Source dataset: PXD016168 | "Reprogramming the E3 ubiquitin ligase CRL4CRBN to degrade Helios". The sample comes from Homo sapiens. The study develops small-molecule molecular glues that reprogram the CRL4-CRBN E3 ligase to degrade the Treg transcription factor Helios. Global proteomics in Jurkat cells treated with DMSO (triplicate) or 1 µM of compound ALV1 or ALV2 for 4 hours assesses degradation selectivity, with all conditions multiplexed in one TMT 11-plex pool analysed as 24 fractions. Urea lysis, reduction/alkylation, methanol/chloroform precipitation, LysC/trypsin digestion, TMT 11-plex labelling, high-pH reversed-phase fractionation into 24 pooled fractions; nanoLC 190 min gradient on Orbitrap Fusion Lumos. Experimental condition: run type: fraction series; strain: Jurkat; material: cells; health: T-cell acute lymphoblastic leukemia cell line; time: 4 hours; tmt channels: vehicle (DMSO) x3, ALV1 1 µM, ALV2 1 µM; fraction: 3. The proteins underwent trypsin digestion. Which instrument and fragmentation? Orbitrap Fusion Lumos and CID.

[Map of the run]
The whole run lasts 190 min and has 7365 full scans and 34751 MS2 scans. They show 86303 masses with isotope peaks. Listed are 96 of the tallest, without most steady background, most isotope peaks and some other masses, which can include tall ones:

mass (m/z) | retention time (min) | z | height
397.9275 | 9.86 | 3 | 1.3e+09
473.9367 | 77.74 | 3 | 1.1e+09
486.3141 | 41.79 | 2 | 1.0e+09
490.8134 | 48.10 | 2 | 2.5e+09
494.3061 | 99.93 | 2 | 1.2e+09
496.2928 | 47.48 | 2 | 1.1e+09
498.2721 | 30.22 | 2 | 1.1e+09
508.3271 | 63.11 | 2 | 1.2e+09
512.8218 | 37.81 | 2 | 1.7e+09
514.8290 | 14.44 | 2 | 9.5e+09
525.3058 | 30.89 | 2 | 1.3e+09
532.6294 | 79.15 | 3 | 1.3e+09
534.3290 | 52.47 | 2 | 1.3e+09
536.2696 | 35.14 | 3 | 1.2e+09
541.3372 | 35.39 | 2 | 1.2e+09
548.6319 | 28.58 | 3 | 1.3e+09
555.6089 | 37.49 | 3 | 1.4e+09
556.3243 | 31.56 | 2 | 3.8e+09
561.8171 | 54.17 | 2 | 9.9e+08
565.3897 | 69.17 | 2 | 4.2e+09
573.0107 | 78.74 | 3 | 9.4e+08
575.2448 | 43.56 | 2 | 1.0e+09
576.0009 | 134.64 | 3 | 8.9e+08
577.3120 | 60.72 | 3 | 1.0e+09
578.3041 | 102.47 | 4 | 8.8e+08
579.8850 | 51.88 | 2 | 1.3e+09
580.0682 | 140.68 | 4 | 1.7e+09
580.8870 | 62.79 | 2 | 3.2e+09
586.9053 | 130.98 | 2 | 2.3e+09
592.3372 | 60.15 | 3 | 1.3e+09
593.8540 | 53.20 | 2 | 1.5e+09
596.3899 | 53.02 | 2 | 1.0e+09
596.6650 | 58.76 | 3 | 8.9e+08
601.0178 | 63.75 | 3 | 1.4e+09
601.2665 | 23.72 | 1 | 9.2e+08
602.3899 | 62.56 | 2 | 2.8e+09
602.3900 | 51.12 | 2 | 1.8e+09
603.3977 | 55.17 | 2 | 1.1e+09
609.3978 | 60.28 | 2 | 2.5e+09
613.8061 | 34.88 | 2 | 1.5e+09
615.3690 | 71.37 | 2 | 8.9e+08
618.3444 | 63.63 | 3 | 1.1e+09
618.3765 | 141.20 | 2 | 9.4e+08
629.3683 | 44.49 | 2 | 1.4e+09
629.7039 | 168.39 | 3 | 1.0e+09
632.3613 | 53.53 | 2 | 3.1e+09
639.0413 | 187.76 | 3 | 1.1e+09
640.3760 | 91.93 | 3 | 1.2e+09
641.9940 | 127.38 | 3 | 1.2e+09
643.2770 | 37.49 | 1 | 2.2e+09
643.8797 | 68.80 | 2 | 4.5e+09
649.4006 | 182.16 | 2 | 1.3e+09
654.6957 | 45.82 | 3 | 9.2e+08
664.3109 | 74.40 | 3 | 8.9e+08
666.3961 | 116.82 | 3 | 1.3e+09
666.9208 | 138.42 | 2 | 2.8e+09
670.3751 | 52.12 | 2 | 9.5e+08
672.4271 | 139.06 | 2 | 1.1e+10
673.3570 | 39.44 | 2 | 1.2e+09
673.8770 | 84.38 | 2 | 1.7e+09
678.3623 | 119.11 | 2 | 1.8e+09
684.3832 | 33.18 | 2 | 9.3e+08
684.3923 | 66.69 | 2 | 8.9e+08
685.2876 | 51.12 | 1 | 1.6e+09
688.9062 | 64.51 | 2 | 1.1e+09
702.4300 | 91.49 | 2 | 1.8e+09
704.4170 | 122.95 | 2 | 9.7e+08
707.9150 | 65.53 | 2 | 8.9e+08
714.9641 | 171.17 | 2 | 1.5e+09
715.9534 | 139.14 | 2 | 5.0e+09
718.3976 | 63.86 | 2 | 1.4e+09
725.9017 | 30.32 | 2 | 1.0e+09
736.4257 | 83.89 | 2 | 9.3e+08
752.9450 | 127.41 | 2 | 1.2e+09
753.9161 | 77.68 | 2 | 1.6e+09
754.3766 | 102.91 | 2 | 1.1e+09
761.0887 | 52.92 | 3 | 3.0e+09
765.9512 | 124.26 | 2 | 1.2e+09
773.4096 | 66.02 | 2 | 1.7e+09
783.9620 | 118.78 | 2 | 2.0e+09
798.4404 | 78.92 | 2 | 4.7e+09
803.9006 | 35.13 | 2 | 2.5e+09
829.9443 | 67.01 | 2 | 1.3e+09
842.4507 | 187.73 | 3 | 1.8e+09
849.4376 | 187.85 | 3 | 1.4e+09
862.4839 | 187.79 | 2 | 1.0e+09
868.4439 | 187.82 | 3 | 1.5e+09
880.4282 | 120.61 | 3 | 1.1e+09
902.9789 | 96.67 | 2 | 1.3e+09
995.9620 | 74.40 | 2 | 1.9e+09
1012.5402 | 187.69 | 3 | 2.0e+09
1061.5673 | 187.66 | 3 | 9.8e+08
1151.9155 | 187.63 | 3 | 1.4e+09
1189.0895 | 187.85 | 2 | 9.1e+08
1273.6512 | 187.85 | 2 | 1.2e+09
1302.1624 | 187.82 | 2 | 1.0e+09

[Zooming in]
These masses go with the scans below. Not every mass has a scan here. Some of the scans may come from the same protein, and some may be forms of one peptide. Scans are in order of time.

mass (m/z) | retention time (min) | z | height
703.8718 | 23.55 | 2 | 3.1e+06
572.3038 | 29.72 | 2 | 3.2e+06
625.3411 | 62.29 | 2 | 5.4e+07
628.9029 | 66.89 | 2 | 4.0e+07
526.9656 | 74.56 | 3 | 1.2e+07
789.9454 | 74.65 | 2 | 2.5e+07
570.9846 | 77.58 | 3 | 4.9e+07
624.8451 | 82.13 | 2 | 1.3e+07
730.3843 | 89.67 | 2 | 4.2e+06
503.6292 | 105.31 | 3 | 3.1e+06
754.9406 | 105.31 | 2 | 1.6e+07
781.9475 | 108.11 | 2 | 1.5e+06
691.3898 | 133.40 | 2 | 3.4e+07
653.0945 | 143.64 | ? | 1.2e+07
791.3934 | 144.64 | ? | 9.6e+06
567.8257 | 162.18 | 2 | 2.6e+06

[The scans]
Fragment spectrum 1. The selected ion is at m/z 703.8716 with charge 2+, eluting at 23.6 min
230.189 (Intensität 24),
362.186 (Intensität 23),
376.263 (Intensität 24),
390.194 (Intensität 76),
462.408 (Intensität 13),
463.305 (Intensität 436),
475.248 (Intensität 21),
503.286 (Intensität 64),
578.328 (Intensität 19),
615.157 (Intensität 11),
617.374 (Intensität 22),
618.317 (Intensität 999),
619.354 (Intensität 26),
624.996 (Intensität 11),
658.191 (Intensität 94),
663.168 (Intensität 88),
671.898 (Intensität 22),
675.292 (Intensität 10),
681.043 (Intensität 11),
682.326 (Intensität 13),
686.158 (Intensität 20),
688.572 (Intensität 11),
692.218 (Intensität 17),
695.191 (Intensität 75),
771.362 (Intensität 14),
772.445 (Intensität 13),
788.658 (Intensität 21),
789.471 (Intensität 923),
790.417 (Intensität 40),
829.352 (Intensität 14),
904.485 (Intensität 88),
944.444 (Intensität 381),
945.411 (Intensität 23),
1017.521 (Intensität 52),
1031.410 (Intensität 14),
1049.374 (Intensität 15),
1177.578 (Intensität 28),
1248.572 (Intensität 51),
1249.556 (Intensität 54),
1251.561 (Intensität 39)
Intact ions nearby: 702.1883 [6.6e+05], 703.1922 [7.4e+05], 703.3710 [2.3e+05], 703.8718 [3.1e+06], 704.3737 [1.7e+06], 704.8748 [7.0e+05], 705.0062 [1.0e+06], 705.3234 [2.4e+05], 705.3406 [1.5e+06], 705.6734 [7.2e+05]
Identified fragments: 618.317 b3, 463.305 y2, 944.444 b6, 904.485 y6, 390.194 b1, 503.286 b2, 1017.521 y7, 376.263 y1, 578.328 y3
Peptide matches:
#1 (tmt)-C(cam)IDPNDSK(tmt): 99%
From: Prostaglandin E synthase 3 (PTGES3, Q15185)

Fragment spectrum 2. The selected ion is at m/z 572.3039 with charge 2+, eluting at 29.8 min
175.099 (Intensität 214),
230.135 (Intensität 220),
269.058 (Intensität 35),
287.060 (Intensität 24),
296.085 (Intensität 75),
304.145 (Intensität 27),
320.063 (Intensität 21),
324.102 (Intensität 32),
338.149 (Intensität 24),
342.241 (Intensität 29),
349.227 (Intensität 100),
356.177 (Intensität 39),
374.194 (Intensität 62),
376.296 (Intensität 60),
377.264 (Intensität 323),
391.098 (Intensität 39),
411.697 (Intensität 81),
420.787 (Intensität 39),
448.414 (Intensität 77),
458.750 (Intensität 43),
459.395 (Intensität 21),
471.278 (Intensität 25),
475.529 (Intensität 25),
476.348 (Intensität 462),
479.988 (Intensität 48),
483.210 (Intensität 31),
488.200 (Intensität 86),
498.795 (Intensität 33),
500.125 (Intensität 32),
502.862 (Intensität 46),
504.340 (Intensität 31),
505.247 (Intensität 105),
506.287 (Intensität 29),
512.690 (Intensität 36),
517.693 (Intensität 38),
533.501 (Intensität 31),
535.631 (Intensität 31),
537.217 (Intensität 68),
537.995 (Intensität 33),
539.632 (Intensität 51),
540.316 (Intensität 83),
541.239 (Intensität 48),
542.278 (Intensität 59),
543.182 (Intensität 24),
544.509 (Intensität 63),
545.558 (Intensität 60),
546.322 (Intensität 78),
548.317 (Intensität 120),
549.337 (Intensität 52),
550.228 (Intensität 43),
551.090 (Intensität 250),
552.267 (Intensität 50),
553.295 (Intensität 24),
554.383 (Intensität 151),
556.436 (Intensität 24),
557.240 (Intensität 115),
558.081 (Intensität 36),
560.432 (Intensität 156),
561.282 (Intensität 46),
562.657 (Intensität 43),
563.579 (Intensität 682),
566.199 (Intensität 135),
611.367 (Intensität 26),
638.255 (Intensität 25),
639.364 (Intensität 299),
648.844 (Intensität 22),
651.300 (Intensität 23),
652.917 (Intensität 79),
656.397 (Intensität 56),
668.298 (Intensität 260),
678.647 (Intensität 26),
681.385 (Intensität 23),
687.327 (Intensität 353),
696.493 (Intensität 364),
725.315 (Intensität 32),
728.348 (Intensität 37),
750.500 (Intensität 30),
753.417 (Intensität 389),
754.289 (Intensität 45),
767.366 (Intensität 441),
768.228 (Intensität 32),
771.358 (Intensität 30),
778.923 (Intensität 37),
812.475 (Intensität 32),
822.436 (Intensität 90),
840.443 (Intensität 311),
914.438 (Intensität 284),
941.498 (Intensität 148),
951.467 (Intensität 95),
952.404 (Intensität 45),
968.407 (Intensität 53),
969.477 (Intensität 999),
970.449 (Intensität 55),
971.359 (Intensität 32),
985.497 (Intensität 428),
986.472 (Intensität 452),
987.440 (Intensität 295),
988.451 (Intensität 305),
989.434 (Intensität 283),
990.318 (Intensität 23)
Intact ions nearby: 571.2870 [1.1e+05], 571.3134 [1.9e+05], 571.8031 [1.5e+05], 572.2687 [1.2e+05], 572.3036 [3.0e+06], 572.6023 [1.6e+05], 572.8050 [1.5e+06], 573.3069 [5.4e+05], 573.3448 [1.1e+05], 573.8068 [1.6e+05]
Identified fragments: 969.477 b6, 767.366 y6, 753.417 b4, 840.443 b5, 639.364 b3, 668.298 y5, 941.498 a6, 505.247 y4, 951.467 b6-H2O, 822.436 b5-H2O, 488.200 y4-NH3, 611.367 a3
Peptide matches:
#1 (tmt)-FVYNSER: 99%
From: DNA polymerase epsilon subunit 2 (POLE2, P56282)

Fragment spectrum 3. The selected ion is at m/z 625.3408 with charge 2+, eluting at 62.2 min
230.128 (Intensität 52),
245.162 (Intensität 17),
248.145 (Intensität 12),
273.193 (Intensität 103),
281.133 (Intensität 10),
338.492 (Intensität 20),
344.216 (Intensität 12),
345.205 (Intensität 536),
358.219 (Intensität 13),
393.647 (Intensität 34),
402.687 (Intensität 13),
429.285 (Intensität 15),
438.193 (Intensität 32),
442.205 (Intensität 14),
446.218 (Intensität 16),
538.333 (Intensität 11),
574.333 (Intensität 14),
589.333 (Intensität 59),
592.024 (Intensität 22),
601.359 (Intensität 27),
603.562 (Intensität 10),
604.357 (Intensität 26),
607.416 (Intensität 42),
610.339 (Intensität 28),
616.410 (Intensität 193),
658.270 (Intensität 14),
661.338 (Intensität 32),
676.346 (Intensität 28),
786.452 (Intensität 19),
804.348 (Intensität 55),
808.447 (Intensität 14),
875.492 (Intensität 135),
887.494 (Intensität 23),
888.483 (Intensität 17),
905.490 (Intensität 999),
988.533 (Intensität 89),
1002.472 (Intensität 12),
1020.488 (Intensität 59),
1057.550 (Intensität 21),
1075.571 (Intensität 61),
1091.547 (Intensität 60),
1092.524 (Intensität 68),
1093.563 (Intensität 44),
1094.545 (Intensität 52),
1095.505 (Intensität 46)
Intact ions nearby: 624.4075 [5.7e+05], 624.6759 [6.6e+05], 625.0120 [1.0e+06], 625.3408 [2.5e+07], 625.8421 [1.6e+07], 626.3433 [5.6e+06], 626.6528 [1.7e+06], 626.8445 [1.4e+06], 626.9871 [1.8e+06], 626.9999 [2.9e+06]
Identified fragments: 905.490 y8, 345.205 b1, 988.533 b7, 1075.571 b8, 589.333 b3, 661.338 y6, 676.346 b4, 887.494 y8-H2O, 1057.550 b8-H2O, 888.483 y8-NH3, 808.447 y7, 574.333 y5, 358.219 y3-NH3
Peptide matches:
#1 (tmt)-DPFSQALSR: 99%
From: Splicing factor ESS-2 homolog (ESS2, Q96DF8)

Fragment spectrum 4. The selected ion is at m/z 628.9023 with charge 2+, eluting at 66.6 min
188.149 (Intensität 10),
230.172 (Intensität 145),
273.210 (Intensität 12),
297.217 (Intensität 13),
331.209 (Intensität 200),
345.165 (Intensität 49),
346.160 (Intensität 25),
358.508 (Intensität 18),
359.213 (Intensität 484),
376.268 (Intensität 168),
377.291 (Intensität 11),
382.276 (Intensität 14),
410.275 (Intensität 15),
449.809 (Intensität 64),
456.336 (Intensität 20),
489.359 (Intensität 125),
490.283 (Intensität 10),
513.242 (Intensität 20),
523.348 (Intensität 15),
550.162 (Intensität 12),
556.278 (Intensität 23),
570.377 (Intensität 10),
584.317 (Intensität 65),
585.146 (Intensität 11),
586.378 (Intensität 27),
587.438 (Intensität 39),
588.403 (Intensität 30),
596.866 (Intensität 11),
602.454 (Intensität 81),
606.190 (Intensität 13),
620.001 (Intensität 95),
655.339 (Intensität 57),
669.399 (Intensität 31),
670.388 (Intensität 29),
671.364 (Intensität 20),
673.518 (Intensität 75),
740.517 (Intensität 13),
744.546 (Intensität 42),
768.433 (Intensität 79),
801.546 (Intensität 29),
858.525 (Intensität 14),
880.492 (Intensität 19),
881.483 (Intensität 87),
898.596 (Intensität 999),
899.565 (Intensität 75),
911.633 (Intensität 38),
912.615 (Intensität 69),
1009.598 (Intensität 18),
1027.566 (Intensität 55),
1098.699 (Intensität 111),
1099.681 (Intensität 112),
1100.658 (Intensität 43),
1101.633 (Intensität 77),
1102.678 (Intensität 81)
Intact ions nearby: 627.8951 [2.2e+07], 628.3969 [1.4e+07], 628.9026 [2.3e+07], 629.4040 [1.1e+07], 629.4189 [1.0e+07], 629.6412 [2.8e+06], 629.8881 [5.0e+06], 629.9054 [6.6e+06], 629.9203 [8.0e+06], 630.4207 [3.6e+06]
Identified fragments: 898.596 y7, 359.213 b1, 331.209 a1, 376.268 y1, 230.172 cleaved tag, 489.359 y2, 602.454 y3, 768.433 b6, 584.317 b4, 449.809 y7^2, 655.339 b5, 744.546 y5, 801.546 y6
Peptide matches:
#1 (tmt)-EPGAALLK(tmt): 99%
From: Zinc finger CCCH domain-containing protein 13 (ZC3H13, Q5T200)

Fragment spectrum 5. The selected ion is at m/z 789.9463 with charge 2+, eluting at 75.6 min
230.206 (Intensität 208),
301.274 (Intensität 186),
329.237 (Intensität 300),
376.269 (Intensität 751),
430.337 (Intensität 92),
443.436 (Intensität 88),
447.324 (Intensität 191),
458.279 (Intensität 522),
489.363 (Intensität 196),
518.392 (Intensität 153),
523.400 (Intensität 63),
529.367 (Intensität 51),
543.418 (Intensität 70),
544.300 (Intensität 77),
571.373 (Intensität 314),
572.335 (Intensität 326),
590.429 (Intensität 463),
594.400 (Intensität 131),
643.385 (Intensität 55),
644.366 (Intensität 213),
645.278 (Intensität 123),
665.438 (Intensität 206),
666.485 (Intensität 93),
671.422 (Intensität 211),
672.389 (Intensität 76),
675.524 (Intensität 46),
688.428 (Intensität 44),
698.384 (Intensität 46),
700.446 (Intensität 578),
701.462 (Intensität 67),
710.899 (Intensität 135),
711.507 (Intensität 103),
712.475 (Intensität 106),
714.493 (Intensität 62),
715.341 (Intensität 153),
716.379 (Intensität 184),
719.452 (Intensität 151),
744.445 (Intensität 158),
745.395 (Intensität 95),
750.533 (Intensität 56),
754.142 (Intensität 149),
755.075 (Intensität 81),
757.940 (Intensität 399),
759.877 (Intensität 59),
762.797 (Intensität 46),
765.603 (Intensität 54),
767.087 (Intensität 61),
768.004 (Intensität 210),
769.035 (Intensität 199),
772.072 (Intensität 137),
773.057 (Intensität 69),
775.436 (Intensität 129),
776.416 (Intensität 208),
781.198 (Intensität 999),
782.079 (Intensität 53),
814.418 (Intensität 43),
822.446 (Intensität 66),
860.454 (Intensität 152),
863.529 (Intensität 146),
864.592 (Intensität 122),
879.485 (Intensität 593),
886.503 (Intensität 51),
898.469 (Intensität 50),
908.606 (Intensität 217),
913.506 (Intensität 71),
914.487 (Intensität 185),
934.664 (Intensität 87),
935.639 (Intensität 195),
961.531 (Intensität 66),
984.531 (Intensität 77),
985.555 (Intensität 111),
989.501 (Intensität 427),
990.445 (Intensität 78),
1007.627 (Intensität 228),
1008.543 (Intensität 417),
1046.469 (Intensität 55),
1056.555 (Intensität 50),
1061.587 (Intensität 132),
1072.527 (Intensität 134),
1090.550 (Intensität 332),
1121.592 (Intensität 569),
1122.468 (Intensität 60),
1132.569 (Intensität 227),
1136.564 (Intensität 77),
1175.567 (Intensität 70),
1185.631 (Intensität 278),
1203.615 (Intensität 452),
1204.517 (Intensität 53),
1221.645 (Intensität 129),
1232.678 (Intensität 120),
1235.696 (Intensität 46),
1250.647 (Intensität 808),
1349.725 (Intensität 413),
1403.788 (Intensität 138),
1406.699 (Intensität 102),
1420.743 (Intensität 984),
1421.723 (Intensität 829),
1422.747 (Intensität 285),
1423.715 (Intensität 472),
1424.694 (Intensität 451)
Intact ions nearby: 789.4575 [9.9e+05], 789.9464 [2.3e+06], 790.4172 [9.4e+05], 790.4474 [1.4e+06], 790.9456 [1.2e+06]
Identified fragments: 1250.647 y8, 376.269 y1, 879.485 y5, 1121.592 y7, 458.279 b2, 590.429 y3, 1203.615 b8, 989.501 b6, 1008.543 y6, 1090.550 b7, 571.373 b3, 329.237 b1, 1185.631 b8-H2O, 489.363 y2, 860.454 b5, 719.452 y4, 1072.527 b7-H2O, 1232.678 y8-H2O, 701.462 y4-H2O
Peptide matches:
#1 (tmt)-VELEC(cam)ETIK(tmt): 99%
From: Kinetochore protein NDC80 homolog (NDC80, O14777)

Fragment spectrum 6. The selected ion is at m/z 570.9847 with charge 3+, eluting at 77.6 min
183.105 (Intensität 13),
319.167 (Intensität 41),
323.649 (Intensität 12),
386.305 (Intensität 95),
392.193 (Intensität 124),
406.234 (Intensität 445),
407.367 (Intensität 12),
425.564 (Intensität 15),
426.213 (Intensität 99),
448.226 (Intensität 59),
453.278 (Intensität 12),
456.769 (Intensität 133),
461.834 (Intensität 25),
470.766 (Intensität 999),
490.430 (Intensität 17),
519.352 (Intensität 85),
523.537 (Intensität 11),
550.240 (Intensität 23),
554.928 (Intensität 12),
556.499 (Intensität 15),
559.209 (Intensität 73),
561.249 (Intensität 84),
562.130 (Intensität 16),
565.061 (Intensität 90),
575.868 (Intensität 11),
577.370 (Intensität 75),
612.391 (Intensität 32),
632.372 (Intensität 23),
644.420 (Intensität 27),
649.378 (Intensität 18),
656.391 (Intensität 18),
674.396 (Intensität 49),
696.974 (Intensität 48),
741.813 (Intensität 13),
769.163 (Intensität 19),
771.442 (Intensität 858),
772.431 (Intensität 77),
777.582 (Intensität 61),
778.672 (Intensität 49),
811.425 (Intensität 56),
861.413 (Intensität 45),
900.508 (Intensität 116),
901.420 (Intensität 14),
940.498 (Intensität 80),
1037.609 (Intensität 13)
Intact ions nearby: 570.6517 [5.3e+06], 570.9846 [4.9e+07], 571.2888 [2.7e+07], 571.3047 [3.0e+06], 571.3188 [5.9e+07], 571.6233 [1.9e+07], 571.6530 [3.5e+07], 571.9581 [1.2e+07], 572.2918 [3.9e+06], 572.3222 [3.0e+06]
Identified fragments: 470.766 b6^2, 771.442 y7, 406.234 b5^2, 900.508 y8, 940.498 b6, 577.370 b3, 448.226 y4, 674.396 b4, 319.167 y3, 632.372 b9^2, 656.391 b4-H2O, 1037.609 b7, 453.278 int. EPIL
Peptide matches:
#1 (tmt)-IFSPHEPILEGSR: 99%
From: Double-stranded RNA-specific editase 1 (ADARB1, P78563)

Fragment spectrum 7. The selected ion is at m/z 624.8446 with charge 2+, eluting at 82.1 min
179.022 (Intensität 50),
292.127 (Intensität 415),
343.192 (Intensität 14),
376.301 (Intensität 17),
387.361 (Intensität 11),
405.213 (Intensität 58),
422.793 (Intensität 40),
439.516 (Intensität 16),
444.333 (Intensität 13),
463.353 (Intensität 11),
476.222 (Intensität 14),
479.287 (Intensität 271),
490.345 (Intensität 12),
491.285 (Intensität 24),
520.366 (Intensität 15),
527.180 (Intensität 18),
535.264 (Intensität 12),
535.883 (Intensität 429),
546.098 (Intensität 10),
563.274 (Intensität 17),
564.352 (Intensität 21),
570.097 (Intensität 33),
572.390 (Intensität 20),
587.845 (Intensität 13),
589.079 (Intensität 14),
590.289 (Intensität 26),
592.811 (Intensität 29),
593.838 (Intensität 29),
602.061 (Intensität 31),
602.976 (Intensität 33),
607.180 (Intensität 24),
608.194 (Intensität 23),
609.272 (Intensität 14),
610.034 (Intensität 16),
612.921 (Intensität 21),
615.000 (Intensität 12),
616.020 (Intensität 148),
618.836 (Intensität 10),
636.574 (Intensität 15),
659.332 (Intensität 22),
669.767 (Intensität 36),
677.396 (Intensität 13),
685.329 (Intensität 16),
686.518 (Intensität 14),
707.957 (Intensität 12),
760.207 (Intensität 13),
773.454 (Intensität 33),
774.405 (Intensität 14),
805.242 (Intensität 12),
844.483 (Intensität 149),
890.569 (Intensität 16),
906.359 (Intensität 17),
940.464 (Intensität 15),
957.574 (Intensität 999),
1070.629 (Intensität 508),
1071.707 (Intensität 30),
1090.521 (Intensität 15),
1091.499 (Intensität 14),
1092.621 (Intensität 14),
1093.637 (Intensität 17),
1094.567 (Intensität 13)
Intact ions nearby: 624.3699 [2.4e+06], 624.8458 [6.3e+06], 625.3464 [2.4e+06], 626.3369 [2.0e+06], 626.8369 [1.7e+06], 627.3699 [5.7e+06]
Identified fragments: 957.574 b7, 1070.629 b8, 292.127 y2, 844.483 b6, 405.213 y3, 773.454 b5, 590.289 y5, 659.332 y6-H2O
Peptide matches:
#1 (tmt)-ITQSNAILC(cam): 95%
From: Glutathione S-transferase Mu 1 (GSTM1, P09488) (or a close relative)

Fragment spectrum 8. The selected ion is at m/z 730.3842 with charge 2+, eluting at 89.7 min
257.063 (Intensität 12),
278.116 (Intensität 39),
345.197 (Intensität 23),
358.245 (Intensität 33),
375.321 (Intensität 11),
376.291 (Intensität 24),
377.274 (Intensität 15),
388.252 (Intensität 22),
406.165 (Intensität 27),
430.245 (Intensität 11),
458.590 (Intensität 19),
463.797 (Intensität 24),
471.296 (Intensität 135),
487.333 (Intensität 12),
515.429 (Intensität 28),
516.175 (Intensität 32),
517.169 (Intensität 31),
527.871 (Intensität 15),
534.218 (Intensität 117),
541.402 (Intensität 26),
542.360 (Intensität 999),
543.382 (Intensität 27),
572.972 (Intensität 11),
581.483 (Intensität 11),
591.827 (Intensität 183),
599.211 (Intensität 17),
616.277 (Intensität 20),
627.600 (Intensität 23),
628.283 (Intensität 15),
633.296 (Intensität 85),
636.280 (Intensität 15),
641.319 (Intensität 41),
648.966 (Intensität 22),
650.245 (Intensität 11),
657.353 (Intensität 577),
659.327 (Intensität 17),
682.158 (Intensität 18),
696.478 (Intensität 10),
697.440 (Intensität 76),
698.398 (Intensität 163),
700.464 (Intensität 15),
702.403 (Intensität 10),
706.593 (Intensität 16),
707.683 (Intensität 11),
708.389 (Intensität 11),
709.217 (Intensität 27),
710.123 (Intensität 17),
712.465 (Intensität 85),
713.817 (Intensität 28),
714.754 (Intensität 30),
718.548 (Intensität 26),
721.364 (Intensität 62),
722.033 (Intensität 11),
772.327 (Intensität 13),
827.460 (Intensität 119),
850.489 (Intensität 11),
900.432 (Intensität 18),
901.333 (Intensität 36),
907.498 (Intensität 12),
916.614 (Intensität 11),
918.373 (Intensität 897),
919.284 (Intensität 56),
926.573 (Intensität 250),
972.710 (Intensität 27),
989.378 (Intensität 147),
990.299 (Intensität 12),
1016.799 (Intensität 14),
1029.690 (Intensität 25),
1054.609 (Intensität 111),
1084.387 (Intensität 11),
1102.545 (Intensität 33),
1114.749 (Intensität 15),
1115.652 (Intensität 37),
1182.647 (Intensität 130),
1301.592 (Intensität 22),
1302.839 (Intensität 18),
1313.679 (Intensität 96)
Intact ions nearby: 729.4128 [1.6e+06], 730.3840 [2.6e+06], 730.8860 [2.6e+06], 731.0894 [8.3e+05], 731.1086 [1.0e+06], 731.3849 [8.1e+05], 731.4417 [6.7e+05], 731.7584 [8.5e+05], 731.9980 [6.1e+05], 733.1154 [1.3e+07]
Identified fragments: 542.360 b3, 471.296 b2, 1182.647 b9, 827.460 b6, 534.218 y4, 1054.609 b8, 1313.679 b10, 633.296 y5, 721.364 precursor-H2O^2, 278.116 y2, 1102.545 y10, 406.165 y3, 616.277 y5-NH3
Peptide matches:
#1 (tmt)-QLAPGMVQQMQ: 99%
From: DnaJ homolog subfamily A member 2 (DNAJA2, O60884)

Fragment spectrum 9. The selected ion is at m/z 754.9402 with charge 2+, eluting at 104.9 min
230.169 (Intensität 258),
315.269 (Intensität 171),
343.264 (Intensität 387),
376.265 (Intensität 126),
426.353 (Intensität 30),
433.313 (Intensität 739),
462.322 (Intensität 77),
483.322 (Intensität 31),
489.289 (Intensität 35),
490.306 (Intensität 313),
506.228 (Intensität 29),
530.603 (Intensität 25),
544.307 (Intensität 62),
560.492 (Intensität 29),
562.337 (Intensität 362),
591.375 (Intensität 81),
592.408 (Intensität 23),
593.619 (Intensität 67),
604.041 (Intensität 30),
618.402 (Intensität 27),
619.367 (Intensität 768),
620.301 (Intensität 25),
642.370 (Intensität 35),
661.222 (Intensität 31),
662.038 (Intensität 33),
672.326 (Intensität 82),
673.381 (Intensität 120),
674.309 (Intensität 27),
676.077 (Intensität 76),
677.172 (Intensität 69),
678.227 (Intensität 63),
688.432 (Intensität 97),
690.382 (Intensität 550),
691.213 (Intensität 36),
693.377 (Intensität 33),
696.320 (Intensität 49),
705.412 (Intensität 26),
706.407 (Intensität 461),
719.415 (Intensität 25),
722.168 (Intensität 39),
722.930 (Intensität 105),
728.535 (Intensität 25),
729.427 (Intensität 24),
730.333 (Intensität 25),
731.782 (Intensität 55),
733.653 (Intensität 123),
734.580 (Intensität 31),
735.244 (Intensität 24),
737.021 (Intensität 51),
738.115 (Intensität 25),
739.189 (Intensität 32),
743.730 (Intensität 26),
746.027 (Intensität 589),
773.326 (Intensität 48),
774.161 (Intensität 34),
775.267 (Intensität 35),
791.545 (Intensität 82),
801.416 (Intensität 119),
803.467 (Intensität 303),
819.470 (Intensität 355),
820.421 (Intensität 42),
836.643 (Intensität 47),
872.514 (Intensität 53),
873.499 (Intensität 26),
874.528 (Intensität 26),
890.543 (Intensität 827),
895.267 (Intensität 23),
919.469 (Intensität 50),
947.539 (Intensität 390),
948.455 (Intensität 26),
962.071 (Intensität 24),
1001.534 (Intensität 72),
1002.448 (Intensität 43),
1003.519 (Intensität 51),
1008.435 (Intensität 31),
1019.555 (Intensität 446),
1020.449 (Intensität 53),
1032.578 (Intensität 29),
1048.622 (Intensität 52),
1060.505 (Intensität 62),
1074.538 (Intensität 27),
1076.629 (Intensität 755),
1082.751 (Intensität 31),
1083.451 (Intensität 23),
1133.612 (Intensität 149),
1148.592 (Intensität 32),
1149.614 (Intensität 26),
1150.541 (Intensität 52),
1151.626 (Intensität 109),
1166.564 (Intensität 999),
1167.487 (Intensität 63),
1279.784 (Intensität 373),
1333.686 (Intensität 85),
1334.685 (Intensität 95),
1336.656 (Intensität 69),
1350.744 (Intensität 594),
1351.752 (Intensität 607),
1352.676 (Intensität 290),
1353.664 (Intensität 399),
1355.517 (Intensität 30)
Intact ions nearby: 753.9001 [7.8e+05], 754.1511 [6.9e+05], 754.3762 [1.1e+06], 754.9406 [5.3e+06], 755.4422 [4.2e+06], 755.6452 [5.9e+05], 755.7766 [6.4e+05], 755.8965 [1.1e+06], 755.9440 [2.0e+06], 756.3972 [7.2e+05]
Identified fragments: 890.543 y6, 619.367 b3, 433.313 y2, 690.382 y4, 706.407 b4, 1019.555 y7, 947.539 b6, 343.264 b1, 562.337 y3, 819.470 b5, 490.306 b2, 803.467 y5, 230.169 cleaved tag, 315.269 a1, 1133.612 b8, 376.265 y1, 673.381 y4-NH3, 591.375 a3, 462.322 a2, 1001.534 y7-H2O, 872.514 y6-H2O, 1148.592 y8-H2O, 873.499 y6-NH3, 1149.614 y8-NH3
Peptide matches:
#1 (tmt)-LFESIQEGK(tmt): 99%
From: Isoform 3 of MAP kinase-interacting serine/threonine-protein kinase 1 (MKNK1, Q9BUB5-3) (or a close relative)

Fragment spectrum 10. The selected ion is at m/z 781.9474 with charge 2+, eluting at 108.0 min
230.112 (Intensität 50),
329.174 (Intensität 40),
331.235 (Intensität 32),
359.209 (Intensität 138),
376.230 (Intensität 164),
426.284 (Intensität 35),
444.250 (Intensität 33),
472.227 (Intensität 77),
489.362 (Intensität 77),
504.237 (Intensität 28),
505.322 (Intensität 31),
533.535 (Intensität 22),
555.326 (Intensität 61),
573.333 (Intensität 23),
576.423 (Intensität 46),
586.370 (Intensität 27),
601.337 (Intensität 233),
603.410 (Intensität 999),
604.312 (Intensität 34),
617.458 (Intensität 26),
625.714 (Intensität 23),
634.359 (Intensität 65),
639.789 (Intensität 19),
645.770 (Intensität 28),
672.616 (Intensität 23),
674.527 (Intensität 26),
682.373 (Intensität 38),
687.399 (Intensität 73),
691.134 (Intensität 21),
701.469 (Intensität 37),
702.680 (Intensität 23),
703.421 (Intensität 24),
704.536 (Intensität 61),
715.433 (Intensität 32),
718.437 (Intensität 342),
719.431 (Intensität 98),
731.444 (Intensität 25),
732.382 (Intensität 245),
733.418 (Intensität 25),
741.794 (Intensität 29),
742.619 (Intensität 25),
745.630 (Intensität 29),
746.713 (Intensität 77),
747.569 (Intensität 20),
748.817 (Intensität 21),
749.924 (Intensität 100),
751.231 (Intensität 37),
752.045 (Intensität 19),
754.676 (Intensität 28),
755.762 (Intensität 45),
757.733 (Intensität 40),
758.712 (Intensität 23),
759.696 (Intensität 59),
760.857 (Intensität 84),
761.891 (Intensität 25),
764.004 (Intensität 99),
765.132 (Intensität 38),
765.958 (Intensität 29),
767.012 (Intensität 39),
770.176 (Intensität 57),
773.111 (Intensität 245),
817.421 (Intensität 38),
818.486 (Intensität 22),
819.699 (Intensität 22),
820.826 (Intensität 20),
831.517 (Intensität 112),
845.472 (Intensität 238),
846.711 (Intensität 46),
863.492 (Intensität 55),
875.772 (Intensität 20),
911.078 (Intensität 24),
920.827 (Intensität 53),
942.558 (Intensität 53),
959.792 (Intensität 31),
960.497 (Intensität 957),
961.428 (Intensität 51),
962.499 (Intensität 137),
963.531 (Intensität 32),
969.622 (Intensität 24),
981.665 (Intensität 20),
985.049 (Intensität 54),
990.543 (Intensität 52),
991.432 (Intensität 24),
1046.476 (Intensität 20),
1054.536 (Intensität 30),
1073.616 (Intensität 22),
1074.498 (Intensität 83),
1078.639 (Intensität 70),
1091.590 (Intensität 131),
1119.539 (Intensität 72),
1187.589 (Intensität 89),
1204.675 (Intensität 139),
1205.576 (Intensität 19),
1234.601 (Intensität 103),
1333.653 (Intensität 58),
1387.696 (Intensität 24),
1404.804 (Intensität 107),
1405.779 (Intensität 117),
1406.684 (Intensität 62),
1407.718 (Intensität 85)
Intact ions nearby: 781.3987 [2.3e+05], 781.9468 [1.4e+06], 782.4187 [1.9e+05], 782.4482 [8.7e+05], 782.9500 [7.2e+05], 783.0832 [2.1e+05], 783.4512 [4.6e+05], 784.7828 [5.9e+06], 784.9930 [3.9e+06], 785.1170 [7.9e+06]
Identified fragments: 603.410 y3, 960.497 b6, 718.437 y4, 732.382 b4, 845.472 b5, 601.337 b3, 1204.675 y8, 359.209 b1, 1091.590 y7, 831.517 y5, 719.431 y4 M+1, 1187.589 b8, 1074.498 b7, 489.362 y2, 586.370 y3-NH3, 573.333 a3, 1073.616 y7-H2O
Peptide matches:
#1 (tmt)-EIEMLN(deam)NLK(tmt): 99%
From: Dedicator of cytokinesis protein 2 (DOCK2, Q92608)

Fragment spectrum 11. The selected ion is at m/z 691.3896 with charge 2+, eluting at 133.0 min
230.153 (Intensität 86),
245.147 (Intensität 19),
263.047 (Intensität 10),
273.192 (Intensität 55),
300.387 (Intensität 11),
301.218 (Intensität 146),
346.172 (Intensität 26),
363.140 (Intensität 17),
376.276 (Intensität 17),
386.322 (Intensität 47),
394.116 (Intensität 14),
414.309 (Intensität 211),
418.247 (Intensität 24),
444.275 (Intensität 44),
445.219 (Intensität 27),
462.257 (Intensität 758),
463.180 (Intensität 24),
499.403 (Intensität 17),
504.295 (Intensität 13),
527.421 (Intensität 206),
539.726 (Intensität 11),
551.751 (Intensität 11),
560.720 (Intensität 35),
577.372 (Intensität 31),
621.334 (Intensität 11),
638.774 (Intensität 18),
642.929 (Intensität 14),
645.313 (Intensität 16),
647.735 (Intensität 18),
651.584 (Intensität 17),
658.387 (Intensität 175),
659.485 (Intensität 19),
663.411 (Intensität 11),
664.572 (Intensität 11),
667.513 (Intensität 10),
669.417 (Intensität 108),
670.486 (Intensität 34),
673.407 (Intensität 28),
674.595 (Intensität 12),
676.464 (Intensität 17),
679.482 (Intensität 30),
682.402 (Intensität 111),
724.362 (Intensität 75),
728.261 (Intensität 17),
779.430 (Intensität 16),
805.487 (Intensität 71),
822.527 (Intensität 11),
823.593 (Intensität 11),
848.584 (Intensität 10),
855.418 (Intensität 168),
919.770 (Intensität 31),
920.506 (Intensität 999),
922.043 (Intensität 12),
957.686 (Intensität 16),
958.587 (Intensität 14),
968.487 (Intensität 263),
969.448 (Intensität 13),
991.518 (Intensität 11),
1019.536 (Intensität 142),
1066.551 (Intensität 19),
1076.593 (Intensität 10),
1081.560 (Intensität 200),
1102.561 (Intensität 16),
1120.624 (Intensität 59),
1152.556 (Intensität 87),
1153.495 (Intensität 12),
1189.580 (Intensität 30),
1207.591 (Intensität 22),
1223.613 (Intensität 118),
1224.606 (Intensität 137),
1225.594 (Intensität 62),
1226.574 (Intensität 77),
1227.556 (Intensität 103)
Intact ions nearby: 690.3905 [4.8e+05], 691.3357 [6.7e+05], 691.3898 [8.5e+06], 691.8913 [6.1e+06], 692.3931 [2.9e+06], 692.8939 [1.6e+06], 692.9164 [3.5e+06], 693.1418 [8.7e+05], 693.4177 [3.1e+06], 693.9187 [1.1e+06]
Identified fragments: 920.506 b6, 462.257 y4, 968.487 y8, 1081.560 y9, 855.418 y7, 682.402 precursor-H2O^2, 724.362 y6, 805.487 b5, 1120.624 b8, 346.172 y3-NH3
Peptide matches:
#1 (tmt)-AIIMFDVTSR: 99%
From: GTP-binding nuclear protein Ran (RAN, P62826)

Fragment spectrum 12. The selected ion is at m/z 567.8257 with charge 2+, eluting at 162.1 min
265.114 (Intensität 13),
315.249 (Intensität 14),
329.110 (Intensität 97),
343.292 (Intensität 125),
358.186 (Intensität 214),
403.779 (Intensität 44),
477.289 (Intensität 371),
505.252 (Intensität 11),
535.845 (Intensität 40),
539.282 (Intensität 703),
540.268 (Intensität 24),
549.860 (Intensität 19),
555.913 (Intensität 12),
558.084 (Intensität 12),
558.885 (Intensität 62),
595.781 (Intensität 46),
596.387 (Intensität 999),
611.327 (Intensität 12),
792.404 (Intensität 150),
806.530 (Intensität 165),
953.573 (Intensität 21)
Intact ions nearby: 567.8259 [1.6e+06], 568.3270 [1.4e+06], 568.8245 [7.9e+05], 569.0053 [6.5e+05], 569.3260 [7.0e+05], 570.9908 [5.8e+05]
Identified fragments: 596.387 b4, 806.530 b6, 792.404 y7, 329.110 y2, 953.573 b7, 315.249 a1, 265.114 y2-CH4SO, 611.327 int. PGVPIM(ox)
Peptide matches:
#1 (tmt)-IPGVPIM(ox)Y: 99%
From: rRNA-processing protein FCF1 homolog (FCF1, Q9Y324)

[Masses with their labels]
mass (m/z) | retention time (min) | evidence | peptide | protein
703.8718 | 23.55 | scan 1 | (tmt)-C(cam)IDPNDSK(tmt) | PTGES3
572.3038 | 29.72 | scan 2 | (tmt)-FVYNSER | POLE2
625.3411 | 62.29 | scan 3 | (tmt)-DPFSQALSR | ESS2
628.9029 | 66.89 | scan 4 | (tmt)-EPGAALLK(tmt) | ZC3H13
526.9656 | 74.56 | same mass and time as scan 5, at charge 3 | (tmt)-VELEC(cam)ETIK(tmt) | NDC80
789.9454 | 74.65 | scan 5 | (tmt)-VELEC(cam)ETIK(tmt) | NDC80
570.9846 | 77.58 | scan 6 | (tmt)-IFSPHEPILEGSR | ADARB1
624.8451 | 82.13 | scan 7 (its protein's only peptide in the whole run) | (tmt)-ITQSNAILC(cam) | GSTM1 (or a close relative) (rests on one peptide)
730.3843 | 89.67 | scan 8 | (tmt)-QLAPGMVQQMQ | DNAJA2
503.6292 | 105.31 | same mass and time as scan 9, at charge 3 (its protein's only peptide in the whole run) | (tmt)-LFESIQEGK(tmt) | MKNK1 (or a close relative) (rests on one peptide)
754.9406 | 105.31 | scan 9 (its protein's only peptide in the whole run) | (tmt)-LFESIQEGK(tmt) | MKNK1 (or a close relative) (rests on one peptide)
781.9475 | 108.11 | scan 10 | (tmt)-EIEMLN(deam)NLK(tmt) | DOCK2
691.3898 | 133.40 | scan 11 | (tmt)-AIIMFDVTSR | RAN
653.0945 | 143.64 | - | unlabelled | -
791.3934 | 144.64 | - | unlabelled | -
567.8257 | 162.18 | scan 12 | (tmt)-IPGVPIM(ox)Y | FCF1